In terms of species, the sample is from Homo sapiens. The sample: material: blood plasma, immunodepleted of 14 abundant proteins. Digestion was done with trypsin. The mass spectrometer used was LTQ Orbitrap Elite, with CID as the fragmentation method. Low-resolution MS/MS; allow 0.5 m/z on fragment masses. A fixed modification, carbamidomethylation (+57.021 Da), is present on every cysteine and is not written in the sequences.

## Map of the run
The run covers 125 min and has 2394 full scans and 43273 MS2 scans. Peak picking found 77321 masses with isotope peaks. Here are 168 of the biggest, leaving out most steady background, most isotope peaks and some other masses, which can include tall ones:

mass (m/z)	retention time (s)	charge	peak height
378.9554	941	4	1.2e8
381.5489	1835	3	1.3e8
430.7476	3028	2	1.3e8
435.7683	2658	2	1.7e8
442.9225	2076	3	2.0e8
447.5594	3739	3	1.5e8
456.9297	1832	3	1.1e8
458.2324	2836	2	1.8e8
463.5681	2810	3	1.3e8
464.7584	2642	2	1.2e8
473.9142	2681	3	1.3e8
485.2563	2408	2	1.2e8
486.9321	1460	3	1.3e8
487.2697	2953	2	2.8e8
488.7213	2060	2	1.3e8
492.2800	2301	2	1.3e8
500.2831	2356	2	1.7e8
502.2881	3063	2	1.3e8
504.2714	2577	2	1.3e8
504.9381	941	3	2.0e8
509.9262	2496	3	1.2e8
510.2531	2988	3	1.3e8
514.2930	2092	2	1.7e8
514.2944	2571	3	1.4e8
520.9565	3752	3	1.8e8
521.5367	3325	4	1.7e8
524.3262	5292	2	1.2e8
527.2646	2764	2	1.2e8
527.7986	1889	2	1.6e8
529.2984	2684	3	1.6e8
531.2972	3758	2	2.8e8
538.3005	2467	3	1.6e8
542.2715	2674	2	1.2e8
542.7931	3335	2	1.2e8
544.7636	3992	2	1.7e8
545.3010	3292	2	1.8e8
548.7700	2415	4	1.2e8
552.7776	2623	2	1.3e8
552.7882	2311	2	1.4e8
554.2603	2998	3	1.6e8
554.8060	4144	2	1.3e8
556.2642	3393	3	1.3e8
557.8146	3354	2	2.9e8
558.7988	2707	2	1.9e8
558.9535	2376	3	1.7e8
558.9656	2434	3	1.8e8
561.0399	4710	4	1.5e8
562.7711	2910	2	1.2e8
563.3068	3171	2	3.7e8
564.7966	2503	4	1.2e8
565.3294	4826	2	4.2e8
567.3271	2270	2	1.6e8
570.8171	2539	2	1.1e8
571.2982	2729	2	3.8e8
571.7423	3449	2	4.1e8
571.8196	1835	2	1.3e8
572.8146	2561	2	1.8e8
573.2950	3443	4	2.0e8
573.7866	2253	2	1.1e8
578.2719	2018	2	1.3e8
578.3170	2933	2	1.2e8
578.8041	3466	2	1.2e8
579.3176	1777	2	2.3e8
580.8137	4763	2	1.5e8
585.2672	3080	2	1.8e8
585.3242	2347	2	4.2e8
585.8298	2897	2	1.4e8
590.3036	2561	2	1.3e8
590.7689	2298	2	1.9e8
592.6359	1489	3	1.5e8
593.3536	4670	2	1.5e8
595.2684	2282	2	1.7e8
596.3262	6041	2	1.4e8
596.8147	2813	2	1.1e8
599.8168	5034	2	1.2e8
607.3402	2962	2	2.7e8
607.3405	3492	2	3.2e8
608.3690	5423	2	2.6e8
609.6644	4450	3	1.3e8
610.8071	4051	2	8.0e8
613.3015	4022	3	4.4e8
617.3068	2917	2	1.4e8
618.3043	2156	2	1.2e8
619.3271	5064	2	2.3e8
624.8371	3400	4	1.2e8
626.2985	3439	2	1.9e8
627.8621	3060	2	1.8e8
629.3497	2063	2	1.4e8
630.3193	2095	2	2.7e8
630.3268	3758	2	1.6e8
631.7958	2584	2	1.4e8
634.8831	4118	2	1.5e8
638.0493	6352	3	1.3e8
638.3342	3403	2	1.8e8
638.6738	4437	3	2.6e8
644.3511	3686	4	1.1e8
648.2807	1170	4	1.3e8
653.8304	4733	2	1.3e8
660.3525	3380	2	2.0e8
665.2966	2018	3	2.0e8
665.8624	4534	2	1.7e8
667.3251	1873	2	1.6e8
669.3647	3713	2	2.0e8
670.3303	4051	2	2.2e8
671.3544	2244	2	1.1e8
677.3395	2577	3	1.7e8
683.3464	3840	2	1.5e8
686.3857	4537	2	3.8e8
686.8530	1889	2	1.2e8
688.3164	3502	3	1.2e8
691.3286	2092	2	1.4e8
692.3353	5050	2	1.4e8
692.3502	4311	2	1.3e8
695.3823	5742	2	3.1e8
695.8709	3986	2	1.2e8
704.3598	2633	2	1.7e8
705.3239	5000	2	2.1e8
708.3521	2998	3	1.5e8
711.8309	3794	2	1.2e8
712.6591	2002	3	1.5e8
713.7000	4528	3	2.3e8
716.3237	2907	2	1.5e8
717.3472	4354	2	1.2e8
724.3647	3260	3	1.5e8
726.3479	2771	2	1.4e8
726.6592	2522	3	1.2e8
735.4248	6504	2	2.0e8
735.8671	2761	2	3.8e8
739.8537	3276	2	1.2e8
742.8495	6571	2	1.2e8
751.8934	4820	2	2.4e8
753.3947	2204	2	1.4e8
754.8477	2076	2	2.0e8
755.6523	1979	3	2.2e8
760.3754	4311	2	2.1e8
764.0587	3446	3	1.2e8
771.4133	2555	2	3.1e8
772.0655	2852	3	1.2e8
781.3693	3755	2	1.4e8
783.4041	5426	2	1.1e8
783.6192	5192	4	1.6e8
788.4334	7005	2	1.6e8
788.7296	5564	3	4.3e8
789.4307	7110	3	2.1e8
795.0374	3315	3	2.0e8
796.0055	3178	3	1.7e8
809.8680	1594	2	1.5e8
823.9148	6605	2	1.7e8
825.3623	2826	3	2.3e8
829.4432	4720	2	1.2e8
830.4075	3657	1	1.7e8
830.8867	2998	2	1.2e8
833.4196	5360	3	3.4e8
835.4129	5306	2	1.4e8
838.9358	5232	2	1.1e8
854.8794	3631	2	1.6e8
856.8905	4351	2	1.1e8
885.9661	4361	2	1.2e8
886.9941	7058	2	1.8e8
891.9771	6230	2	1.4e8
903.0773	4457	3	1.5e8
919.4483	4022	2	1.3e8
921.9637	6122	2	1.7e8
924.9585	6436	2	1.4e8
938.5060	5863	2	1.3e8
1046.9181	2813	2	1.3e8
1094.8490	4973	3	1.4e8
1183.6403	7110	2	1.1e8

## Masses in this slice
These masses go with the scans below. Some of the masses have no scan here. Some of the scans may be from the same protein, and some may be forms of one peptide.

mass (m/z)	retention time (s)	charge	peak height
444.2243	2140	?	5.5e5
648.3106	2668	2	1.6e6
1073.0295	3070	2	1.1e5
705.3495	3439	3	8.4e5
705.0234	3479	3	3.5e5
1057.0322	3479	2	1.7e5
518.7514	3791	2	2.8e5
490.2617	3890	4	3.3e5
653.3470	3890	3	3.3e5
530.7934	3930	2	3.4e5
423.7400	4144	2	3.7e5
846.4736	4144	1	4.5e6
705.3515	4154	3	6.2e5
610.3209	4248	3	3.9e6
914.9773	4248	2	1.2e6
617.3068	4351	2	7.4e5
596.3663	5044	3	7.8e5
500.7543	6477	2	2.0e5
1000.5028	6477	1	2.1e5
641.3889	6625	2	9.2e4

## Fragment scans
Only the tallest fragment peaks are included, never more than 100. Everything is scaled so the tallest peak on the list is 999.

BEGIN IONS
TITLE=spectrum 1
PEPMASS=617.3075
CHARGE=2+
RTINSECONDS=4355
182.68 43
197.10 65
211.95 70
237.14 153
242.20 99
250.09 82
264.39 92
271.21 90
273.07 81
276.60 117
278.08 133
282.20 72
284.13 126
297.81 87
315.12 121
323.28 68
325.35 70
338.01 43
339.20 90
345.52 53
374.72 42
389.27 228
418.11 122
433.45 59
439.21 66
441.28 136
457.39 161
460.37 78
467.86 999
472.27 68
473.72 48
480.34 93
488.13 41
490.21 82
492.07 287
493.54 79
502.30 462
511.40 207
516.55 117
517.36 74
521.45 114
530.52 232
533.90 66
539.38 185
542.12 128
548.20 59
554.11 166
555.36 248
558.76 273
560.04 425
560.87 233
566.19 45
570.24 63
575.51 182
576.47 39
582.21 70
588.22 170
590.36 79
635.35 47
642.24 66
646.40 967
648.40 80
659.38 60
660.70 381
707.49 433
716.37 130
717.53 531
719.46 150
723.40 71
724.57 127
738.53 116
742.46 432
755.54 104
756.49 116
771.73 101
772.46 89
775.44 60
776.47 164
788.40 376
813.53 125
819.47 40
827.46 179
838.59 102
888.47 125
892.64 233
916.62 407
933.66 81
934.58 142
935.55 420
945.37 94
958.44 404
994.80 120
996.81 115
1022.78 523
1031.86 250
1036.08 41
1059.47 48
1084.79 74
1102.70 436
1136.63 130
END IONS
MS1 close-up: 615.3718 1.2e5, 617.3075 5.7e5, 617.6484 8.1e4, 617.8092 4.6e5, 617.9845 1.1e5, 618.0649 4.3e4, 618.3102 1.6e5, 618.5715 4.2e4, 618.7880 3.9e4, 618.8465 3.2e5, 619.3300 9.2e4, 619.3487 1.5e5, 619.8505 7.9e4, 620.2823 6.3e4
Match: MADQAAAWLTR
Match confidence: near certain, 99%
Protein: Complement C4-B (C4B, P0C0L5)
Ions assigned: 646.40 = y5; 717.53 = y6; 1102.70 = y10; 916.62 = y8; 958.44 = b9; 788.40 = y7; 389.27 = y3; 575.51 = y4; 827.46 = b8-H2O; 588.22 = b6; 516.55 = y9++; 1084.79 = y10-H2O; 642.24 = b7-NH3; 570.24 = b6-H2O; 659.38 = b7; 1059.47 = b10; 576.47 = y4 isotope

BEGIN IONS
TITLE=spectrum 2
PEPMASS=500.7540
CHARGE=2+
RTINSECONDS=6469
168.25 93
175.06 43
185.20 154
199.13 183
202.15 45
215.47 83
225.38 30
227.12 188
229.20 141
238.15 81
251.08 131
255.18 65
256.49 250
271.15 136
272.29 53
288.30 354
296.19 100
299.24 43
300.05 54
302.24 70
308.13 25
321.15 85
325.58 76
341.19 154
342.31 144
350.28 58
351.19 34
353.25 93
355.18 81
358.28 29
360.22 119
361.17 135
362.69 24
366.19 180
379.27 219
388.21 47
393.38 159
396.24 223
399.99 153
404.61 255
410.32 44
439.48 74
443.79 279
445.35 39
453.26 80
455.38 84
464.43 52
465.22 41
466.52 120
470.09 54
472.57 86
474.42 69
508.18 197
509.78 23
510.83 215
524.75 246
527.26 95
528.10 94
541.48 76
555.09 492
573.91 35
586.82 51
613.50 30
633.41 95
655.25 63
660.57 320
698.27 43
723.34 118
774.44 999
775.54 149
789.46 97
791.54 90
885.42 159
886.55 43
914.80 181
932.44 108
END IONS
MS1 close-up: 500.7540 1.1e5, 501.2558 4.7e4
Match: PENWLWR
Match confidence: near certain, 98%
Protein: Complement C4-B (C4B, P0C0L5) (or a close relative)
Ions assigned: 774.44 = y5; 660.57 = y4; 227.12 = b2; 199.13 = a2; 341.19 = b3; 775.54 = y5 isotope; 361.17 = y2; 527.26 = b4; 474.42 = y3; 175.06 = y1

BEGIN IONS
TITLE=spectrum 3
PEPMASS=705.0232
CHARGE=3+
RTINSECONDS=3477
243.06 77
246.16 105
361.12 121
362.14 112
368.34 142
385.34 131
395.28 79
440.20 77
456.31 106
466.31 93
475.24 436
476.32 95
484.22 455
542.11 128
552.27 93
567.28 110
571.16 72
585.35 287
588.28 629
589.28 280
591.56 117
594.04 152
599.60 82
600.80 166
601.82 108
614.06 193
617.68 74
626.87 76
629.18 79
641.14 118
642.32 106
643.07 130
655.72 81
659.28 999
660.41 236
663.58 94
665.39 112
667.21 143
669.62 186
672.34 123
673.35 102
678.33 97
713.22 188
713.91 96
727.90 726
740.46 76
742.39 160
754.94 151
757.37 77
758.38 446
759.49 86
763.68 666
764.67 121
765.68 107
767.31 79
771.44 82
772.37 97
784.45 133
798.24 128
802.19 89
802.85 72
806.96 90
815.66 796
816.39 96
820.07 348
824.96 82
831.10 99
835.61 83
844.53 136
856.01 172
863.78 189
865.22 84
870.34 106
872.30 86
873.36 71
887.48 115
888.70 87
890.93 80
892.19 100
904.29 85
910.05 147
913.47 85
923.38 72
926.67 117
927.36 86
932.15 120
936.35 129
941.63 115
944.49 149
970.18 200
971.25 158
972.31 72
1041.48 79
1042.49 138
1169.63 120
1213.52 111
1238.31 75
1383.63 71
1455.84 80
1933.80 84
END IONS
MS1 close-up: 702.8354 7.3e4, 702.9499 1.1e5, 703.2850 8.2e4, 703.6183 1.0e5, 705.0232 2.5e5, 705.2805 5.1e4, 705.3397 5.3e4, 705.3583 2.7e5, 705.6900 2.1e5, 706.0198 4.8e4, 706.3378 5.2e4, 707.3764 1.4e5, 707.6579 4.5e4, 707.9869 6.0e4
Match: LEAAVTQAEQQGEVALNDAR
Match confidence: near certain, 99%
Ions assigned: 659.28 = y6; 815.66 = y15++; 727.90 = b14++; 763.68 = b15++; 588.28 = y5; 484.22 = b5; 758.38 = y7; 475.24 = y4; 820.07 = b16++; 585.35 = b6 or b11++; 589.28 = y5 isotope; 660.41 = y6 isotope; 970.18 = b19++; 614.06 = b12++; 713.22 = b7; 856.01 = y16-H2O++; 600.80 = y11++; 944.49 = y9; 784.45 = b8; 936.35 = y18++; 361.12 = y3; 1169.63 = b11; 887.48 = y8; 665.39 = y12++; 567.28 = b6-H2O; 246.16 = y2; 678.33 = b13++; 476.32 = y4 isotope; 466.31 = b5-H2O; 759.49 = y7 isotope; 913.47 = b9; 865.22 = y16++; 1041.48 = b10; 767.31 = b8-NH3; 243.06 = b2; 740.46 = y7-H2O; 571.16 = y5-NH3; 1383.63 = y13-NH3

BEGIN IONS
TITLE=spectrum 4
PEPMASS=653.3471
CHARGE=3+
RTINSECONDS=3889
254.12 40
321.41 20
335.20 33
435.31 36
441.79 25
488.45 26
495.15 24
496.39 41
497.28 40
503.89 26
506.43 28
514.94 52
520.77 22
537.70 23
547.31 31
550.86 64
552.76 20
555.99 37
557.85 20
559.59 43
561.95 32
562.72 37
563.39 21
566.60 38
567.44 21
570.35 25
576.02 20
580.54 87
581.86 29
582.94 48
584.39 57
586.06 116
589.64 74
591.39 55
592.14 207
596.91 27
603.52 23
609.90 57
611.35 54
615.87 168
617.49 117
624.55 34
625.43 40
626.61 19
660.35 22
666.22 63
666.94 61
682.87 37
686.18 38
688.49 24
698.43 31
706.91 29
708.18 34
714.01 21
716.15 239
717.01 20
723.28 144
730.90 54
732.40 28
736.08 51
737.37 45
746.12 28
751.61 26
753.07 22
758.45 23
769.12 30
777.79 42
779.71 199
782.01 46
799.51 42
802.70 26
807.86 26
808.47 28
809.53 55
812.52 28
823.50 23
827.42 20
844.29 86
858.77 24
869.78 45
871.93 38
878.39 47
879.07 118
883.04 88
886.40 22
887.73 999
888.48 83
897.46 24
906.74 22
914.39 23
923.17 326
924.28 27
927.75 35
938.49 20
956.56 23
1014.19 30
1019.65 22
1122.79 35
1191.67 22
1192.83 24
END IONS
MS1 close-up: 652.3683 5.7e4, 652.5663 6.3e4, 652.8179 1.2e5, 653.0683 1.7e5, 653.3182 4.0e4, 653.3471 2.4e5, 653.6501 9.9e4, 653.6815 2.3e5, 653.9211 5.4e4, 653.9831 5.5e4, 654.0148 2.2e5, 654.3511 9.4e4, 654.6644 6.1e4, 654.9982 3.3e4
Match: LASELN[+0.9840]HVQEVLEGYKK
Match confidence: very likely, 85%
Also possible: LASELNHVQ[+0.9840]EVLEGYKK [long shot, 5%]
The site of the modification is ambiguous.
Protein: Keratin, type II cuticular Hb5 (KRT85, P78386) (or a close relative), a common contaminant
Ions assigned for the leading candidate: 887.73 = y15++; 923.17 = y16++; 592.14 = y15+++; 779.71 = y13++; 615.87 = y16+++; 723.28 = y12++ or b13-H2O++; 586.06 = y15-H2O+++; 844.29 = y14++; 737.37 = y6

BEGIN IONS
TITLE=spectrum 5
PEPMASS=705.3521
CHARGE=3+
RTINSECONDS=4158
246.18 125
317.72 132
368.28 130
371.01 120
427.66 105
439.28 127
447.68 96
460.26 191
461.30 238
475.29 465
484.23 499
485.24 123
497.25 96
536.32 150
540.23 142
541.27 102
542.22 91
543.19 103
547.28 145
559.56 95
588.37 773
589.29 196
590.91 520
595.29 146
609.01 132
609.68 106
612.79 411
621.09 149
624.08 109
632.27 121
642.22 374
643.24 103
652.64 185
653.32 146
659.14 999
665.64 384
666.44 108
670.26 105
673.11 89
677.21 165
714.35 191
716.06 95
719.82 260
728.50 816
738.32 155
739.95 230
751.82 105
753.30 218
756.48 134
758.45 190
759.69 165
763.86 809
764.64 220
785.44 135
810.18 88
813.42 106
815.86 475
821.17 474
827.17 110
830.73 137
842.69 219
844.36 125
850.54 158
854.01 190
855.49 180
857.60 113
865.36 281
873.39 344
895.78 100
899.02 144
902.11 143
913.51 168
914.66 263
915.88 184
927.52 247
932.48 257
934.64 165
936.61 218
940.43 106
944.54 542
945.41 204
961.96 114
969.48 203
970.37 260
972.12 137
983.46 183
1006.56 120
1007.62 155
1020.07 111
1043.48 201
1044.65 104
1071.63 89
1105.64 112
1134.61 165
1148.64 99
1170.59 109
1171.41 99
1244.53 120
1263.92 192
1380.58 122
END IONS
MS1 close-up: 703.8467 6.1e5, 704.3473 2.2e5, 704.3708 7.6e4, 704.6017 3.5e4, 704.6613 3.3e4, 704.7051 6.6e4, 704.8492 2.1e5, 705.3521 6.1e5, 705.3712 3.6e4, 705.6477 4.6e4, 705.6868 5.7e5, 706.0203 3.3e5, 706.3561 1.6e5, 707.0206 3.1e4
Compared with scan 3, the neutral mass is about 0.99 Da heavier. The peaks in common include scan 3's y4, y5, y6, y7, y9, y12++, y15++ and y18++.
Match: LEAAVTQ[+0.9840]AEQQGEVALNDAR
Match confidence: likely, 80%
Also possible: LEAAVTQAEQ[+0.9840]QGEVALNDAR [long shot, 10%]; LEAAVTQAEQQ[+0.9840]GEVALNDAR [long shot, 5%]
The site of the modification is ambiguous.
Ions assigned for the leading candidate: 659.14 = y6; 728.50 = b14++; 763.86 = b15++; 588.37 = y5; 944.54 = y9; 484.23 = b5; 815.86 = y15++; 475.29 = y4; 665.64 = y12++; 927.52 = y9-NH3 or y18-H2O++; 936.61 = y18++; 945.41 = y9 isotope; 589.29 = y5 isotope; 714.35 = b7; 758.45 = y7; 785.44 = b8; 246.18 = y2; 485.24 = b5 isotope; 1170.59 = b11; 1171.41 = b11 isotope

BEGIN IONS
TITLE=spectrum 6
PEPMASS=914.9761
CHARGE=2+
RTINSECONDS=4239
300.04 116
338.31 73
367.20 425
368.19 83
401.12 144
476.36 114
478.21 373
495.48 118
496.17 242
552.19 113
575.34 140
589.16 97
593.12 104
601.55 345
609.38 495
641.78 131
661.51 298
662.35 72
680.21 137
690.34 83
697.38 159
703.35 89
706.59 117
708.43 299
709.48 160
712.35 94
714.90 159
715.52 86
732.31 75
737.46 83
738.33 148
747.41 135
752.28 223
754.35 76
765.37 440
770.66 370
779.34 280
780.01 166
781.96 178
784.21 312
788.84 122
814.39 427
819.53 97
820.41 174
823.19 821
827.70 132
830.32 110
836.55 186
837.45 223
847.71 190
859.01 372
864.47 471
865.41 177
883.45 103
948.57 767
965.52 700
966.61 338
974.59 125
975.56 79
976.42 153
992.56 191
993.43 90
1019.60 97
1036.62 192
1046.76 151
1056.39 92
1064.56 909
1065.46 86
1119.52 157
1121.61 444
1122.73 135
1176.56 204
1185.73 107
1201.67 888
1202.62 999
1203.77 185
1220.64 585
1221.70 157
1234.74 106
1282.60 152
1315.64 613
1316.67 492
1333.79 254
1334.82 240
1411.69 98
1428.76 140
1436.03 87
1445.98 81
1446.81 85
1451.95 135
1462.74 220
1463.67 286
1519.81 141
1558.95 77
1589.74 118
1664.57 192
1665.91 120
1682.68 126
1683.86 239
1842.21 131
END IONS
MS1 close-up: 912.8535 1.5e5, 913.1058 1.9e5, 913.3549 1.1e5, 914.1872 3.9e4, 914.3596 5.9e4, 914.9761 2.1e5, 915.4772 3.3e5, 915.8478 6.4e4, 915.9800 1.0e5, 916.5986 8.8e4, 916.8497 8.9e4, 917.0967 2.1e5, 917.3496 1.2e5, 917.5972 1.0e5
Match: LASELNHVQEVLEGYK
Match confidence: near certain, 99%
Protein: Keratin, type II cuticular Hb5 (KRT85, P78386) (or a close relative), a common contaminant
Ions assigned: 1202.62 = b11-H2O; 1064.56 = y9; 1201.67 = y10; 823.19 = y14++; 965.52 = y8; 1315.64 = y11; 1220.64 = b11; 609.38 = y5; 1316.67 = y11 isotope; 864.47 = b8; 1121.61 = b10; 765.37 = b7; 367.20 = y3; 478.21 = y4-H2O; 601.55 = y10++; 966.61 = y8 isotope; 708.43 = y6; 1333.79 = b12; 496.17 = y4; 1334.82 = b12 isotope; 837.45 = y7; 1462.74 = b13; 992.56 = b9; 1203.77 = b11-H2O isotope; 865.41 = b8 isotope; 820.41 = y7-NH3; 709.48 = y6 isotope; 714.90 = y12++; 1221.70 = b11 isotope; 401.12 = b4; 1519.81 = b14; 1428.76 = y12; 747.41 = b7-H2O; 1122.73 = b10 isotope; 974.59 = b9-H2O; 1665.91 = b15-NH3; 1411.69 = y12-NH3; 993.43 = b9 isotope; 1065.46 = y9 isotope; 737.46 = a7; 368.19 = y3 isotope; 732.31 = b13++

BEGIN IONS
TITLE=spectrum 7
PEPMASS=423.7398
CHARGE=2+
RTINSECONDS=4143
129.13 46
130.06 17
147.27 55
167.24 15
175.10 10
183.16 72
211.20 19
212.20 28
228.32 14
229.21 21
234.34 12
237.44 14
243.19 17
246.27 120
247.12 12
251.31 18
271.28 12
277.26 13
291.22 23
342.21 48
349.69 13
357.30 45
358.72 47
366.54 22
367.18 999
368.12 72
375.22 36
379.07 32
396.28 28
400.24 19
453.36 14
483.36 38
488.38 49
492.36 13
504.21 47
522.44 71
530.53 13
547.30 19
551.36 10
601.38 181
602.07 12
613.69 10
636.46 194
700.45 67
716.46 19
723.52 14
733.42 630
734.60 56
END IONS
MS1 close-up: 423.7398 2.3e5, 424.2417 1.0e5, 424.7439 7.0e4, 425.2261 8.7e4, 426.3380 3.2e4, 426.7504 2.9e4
Match: LPNFEVK
Match confidence: near certain, 99%
Protein: Complement C4-B (C4B, P0C0L5) (or a close relative)
Ions assigned: 367.18 = y6++; 733.42 = y6; 636.46 = y5; 601.38 = b5; 246.27 = y2; 183.16 = a2; 522.44 = y4; 700.45 = b6; 734.60 = y6 isotope; 147.27 = y1; 129.13 = y1-H2O; 357.30 = y3-H2O; 375.22 = y3; 229.21 = y2-NH3

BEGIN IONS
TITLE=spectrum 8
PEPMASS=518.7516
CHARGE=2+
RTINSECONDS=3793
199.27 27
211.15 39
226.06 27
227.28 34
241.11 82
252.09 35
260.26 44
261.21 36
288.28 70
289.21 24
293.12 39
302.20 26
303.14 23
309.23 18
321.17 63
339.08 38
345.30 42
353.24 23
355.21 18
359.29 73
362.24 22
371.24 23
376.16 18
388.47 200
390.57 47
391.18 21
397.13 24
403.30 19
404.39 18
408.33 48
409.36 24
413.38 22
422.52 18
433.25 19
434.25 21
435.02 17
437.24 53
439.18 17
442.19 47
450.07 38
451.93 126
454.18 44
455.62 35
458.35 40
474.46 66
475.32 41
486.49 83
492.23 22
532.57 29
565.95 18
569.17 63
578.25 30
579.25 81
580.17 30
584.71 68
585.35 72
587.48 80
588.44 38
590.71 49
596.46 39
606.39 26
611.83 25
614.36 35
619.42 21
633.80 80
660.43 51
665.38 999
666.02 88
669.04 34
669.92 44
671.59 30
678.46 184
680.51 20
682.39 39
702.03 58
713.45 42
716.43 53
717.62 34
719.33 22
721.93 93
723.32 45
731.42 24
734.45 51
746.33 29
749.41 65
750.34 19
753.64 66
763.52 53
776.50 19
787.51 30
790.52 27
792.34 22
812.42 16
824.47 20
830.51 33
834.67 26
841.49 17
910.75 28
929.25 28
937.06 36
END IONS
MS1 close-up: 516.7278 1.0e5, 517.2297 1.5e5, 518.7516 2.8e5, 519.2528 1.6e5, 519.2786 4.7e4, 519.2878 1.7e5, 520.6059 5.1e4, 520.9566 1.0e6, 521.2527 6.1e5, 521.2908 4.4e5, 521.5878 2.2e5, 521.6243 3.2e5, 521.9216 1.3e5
Match: [+27.9949]-YEEEVALR
Match confidence: toss-up, 40%
Protein: Keratin, type II cuticular Hb5 (KRT85, P78386) (or a close relative), a common contaminant, if the peptide is right
Ions assigned: 678.46 = b5; 579.25 = b4; 587.48 = y5; 359.29 = y3; 288.28 = y2; 749.41 = b6; 321.17 = b2; 716.43 = y6; 458.35 = y4; 588.44 = y5 isotope; 580.17 = b4 isotope; 731.42 = b6-H2O; 750.34 = b6 isotope

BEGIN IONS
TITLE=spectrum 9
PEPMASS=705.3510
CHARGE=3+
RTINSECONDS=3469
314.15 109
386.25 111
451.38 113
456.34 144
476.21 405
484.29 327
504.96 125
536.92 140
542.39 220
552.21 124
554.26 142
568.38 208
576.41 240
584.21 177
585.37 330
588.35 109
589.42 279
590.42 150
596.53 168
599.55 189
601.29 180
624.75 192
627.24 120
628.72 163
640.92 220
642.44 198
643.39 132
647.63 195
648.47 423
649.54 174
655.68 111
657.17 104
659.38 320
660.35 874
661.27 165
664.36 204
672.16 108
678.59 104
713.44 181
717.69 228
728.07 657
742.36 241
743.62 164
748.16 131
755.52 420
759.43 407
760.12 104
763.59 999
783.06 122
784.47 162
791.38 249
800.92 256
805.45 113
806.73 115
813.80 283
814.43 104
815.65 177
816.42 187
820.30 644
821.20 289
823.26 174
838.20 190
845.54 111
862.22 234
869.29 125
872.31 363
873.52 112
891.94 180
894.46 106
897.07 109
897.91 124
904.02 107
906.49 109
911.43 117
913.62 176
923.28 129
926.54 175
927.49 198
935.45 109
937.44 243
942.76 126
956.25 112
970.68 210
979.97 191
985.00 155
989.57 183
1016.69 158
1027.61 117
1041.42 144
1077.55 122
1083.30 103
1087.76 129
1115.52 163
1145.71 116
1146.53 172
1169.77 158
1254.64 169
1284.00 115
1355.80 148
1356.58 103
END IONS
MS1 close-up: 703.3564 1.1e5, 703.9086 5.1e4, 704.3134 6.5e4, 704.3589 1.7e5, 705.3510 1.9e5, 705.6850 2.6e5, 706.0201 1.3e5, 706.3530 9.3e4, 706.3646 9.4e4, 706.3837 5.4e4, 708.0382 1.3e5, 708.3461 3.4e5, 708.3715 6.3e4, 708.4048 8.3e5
Relative to scan 3, the neutral mass is about 0.98 Da heavier. The peaks in common include scan 3's b5, b7, b8, b13++, b14++, b15++, b16++ and y11++.
Match: LEAAVTQAEQQGEVALN[+0.9840]DAR
Match confidence: very likely, 95%
Ions assigned: 763.59 = b15++; 660.35 = y6; 728.07 = b14++; 820.30 = b16++; 759.43 = y7; 476.21 = y4; 585.37 = b6 or b11++; 484.29 = b5; 589.42 = y5; 742.36 = y7-NH3; 970.68 = b19++; 927.49 = y9-H2O or y18-H2O++; 713.44 = b7; 601.29 = y11++; 661.27 = y6 isotope; 784.47 = b8; 456.34 = a5; 314.15 = b3; 678.59 = b13++

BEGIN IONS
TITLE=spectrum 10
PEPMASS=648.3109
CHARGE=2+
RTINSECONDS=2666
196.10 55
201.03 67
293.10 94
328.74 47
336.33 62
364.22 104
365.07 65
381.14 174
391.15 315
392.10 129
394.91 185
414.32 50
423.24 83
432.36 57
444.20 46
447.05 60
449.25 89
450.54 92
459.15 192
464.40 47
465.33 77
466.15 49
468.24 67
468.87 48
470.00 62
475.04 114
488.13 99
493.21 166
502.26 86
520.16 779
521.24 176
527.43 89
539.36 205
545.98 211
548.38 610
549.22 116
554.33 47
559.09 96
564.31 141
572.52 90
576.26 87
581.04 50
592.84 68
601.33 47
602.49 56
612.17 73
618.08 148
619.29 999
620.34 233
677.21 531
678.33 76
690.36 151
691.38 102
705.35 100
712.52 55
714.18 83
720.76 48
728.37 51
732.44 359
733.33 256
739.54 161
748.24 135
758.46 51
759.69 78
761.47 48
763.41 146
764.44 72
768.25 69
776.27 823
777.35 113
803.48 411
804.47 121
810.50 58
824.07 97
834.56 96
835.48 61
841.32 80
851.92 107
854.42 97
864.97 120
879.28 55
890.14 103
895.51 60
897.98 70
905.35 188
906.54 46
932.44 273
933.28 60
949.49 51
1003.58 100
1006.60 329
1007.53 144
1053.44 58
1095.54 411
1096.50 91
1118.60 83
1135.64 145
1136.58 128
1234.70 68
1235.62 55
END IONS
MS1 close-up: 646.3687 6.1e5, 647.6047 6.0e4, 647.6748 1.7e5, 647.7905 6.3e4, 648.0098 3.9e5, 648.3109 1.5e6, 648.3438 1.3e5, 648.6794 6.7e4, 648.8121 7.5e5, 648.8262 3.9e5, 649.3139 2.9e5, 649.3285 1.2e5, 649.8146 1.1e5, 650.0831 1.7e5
Match: AQ[+0.9840]YEALVETN[+0.9840]R
Match confidence: very likely, 95%
Ions assigned: 619.29 = y5; 776.27 = b7; 520.16 = y4; 548.38 = y9++; 677.21 = b6; 803.48 = y7; 1095.54 = y9; 732.44 = y6; 1006.60 = b9; 391.15 = y3; 932.44 = y8; 620.34 = y5 isotope; 905.35 = b8; 521.24 = y4 isotope; 493.21 = b4; 1007.53 = b9 isotope; 564.31 = b5; 804.47 = y7 isotope; 475.04 = b4-H2O; 777.35 = b7 isotope; 364.22 = b3; 1096.50 = y9 isotope; 502.26 = y4-H2O; 678.33 = b6 isotope; 201.03 = b2; 336.33 = a3; 933.28 = y8 isotope; 758.46 = b7-H2O; 601.33 = y5-H2O; 906.54 = b8 isotope

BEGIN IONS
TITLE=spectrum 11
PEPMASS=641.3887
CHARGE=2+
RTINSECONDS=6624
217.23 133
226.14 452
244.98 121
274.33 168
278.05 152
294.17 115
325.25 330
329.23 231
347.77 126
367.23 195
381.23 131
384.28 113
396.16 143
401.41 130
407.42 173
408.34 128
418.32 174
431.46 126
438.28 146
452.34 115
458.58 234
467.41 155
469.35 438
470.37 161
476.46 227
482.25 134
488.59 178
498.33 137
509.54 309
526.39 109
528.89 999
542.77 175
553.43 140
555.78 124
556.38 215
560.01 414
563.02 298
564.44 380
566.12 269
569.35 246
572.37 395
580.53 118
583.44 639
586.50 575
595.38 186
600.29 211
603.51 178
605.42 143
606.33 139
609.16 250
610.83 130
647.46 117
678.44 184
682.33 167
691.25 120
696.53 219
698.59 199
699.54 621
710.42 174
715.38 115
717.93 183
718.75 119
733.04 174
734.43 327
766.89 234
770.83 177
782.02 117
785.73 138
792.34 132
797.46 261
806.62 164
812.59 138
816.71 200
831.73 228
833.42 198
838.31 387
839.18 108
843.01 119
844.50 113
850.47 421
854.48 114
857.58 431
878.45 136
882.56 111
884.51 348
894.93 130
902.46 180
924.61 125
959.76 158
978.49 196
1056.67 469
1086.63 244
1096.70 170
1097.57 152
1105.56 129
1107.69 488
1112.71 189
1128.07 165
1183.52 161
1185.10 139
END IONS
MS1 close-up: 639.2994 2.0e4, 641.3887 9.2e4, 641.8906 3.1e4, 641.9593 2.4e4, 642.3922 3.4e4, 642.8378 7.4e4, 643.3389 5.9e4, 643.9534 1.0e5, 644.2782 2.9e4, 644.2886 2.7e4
Match: PGAPFLLQALVR
Match confidence: near certain, 99%
Protein: Complement C4-B (C4B, P0C0L5) (or a close relative)
Ions assigned: 528.89 = y9++; 583.44 = b6; 699.54 = y6; 586.50 = y5; 1107.69 = b11; 1056.67 = y9; 226.14 = b3; 564.44 = y10++; 458.58 = y4; 696.53 = b7; 678.44 = b7-H2O; 274.33 = y2; 806.62 = b8-H2O; 959.76 = y8; 812.59 = y7; 452.34 = b5-H2O

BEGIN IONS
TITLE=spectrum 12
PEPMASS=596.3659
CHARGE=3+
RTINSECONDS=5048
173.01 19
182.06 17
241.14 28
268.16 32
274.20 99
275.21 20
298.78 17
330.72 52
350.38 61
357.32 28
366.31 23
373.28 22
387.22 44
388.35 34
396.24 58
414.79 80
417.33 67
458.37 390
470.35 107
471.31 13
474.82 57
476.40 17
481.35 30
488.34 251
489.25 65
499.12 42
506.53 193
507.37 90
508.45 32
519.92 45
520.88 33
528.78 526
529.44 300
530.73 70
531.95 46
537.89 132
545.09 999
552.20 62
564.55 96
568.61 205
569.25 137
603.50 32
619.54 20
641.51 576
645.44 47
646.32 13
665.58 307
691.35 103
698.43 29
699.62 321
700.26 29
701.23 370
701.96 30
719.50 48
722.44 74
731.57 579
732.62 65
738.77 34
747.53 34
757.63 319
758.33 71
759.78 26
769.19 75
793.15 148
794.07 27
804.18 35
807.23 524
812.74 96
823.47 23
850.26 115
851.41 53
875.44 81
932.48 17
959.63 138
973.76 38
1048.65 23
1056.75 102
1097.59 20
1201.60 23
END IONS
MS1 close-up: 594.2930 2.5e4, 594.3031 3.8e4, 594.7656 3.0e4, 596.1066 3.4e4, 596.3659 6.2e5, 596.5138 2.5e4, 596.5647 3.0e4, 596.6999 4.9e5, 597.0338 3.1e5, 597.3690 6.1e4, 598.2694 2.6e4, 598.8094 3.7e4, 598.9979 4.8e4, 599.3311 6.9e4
Against scan 11, the neutral mass is about 505.31 Da heavier. The peaks in common include that scan's y2, y4, y6, y7, y8, y9, y9++ and y10++. Shifted by that mass: that scan's b3 to 731.57 (b7 here).
Match: RHLVPGAPFLLQALVR
Match confidence: near certain, 99%
Protein: Complement C4-B (C4B, P0C0L5) (or a close relative)
Ions assigned: 545.09 = b10++; 731.57 = b7; 641.51 = y12++; 528.78 = y9++; 807.23 = b15++; 458.37 = y4; 701.23 = b13++; 699.62 = y6; 757.63 = b14++; 665.58 = b12++; 488.34 = b9++ or b4-H2O; 506.53 = b4; 959.63 = y8; 691.35 = y13++; 1056.75 = y9; 274.20 = y2; 564.55 = y10++; 812.74 = y7; 414.79 = b8++; 732.62 = b7 isotope; 350.38 = y6++; 747.53 = y14++; 603.50 = b5; 366.31 = b7++

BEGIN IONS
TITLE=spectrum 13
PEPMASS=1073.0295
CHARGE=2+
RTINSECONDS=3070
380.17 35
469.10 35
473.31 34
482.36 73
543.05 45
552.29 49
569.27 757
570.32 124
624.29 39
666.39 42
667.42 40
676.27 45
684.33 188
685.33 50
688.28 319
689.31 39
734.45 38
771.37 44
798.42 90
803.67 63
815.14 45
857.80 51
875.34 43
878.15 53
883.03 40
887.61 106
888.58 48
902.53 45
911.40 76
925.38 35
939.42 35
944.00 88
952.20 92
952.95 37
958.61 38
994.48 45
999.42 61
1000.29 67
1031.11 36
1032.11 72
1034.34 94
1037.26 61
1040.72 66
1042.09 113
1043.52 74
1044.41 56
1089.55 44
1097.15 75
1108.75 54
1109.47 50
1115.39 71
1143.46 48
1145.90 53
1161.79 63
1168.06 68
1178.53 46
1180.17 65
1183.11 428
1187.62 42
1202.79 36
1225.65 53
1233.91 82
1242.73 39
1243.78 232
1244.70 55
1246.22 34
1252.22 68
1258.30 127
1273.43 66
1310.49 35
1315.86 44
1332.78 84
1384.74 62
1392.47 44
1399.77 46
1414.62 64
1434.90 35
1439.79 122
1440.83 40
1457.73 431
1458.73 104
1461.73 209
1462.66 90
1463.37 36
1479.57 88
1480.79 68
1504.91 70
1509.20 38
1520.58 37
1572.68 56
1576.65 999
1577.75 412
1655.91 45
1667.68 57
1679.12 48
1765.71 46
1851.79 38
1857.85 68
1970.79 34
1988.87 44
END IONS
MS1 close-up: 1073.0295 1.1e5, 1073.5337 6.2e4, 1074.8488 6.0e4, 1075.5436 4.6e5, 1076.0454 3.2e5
Match: MRPSTDTITVMVEN[+0.9840]SHGLR
Match confidence: near certain, 99%
Protein: Complement C4-B (C4B, P0C0L5) (or a close relative)
Ions assigned: 1576.65 = b14; 569.27 = y5; 1457.73 = y13; 1577.75 = b14 isotope; 688.28 = b6; 1243.78 = y11; 1461.73 = b13; 684.33 = y6; 570.32 = y5 isotope; 1439.79 = y13-H2O; 1458.73 = y13 isotope; 1462.66 = b13 isotope; 1332.78 = b12; 1043.52 = y9; 482.36 = y4; 1044.41 = y9 isotope; 1572.68 = y14; 1244.70 = y11 isotope; 1225.65 = y11-H2O; 685.33 = y6 isotope; 552.29 = y5-NH3; 902.53 = b8; 771.37 = b7-H2O; 666.39 = y6-H2O; 1440.83 = y13-H2O isotope; 689.31 = b6 isotope; 1970.79 = b18

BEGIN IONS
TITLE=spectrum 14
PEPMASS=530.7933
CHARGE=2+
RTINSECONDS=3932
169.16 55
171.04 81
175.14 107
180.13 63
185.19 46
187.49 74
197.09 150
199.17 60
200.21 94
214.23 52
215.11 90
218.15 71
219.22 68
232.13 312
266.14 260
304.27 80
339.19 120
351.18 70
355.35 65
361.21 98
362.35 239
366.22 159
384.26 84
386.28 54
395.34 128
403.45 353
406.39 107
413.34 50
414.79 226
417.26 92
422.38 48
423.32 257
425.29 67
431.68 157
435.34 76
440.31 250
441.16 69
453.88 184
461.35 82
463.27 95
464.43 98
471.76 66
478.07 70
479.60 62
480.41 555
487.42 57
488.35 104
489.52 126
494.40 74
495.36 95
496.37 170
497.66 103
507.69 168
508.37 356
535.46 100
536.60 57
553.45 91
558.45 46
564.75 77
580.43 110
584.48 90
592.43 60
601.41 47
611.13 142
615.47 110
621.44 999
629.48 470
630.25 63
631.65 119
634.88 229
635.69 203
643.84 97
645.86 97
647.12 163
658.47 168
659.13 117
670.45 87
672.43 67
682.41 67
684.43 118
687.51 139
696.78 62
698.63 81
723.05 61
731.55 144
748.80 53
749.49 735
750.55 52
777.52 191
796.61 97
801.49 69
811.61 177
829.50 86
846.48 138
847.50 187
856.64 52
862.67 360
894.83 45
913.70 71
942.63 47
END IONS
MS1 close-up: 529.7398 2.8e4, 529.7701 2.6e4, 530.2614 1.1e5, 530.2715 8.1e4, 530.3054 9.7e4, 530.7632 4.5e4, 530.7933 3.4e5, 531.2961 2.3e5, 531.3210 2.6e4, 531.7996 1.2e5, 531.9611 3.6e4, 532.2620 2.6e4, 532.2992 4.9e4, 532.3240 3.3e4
Match: TPLQLFEGR
Match confidence: near certain, 99%
Protein: Complement C4-B (C4B, P0C0L5) (or a close relative)
Ions assigned: 621.44 = y5; 749.49 = y6; 480.41 = y8++; 862.67 = y7; 508.37 = y4; 232.13 = y2; 423.32 = b4-NH3; 440.31 = b4; 811.61 = b7-H2O; 175.14 = y1; 535.46 = b5-H2O; 361.21 = y3; 553.45 = b5; 829.50 = b7; 441.16 = b4 isotope; 801.49 = a7; 682.41 = b6-H2O; 199.17 = b2; 214.23 = y2-H2O; 750.55 = y6 isotope; 422.38 = b4-H2O; 942.63 = y8-NH3

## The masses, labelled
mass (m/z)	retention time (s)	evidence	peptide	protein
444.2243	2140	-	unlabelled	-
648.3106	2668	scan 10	AQ[+0.9840]YEALVETN[+0.9840]R	-
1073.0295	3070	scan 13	MRPSTDTITVMVEN[+0.9840]SHGLR	C4B (or a close relative)
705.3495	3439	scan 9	LEAAVTQAEQQGEVALN[+0.9840]DAR	-
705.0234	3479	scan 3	LEAAVTQAEQQGEVALNDAR	-
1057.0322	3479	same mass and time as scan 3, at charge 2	LEAAVTQAEQQGEVALNDAR	-
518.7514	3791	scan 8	[+27.9949]-YEEEVALR (only a guess)	KRT85 (or a close relative), a contaminant, if the peptide is right
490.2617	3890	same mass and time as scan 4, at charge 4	LASELN[+0.9840]HVQEVLEGYKK (site uncertain)	KRT85 (or a close relative), a contaminant
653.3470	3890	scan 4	LASELN[+0.9840]HVQEVLEGYKK (site uncertain)	KRT85 (or a close relative), a contaminant
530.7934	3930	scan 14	TPLQLFEGR	C4B (or a close relative)
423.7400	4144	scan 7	LPNFEVK	C4B (or a close relative)
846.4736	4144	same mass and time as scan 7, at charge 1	LPNFEVK	C4B (or a close relative)
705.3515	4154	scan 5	LEAAVTQ[+0.9840]AEQQGEVALNDAR (site uncertain)	-
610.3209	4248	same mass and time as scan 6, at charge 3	LASELNHVQEVLEGYK	KRT85 (or a close relative), a contaminant
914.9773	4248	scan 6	LASELNHVQEVLEGYK	KRT85 (or a close relative), a contaminant
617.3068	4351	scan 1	MADQAAAWLTR	C4B
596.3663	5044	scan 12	RHLVPGAPFLLQALVR	C4B (or a close relative)
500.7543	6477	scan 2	PENWLWR	C4B (or a close relative)
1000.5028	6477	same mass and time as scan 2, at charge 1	PENWLWR	C4B (or a close relative)
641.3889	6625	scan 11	PGAPFLLQALVR	C4B (or a close relative)

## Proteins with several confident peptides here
- Scans 1, 2, 7, 11, 12, 13 and 14: 7 peptides of Complement C4-B (C4B, P0C0L5). These scans cover residues 167-185, 238-244, 376-391, 779-785, 1281-1291 and 1439-1447 of its 1744 residues. 6 of the peptides could also come from a close relative.
- Scans 4 and 6: 2 peptides of Keratin, type II cuticular Hb5 (KRT85, P78386), a common contaminant. These scans cover residues 193-209 of its 507 residues. Each could also come from a close relative. Scan 8 may belong here too.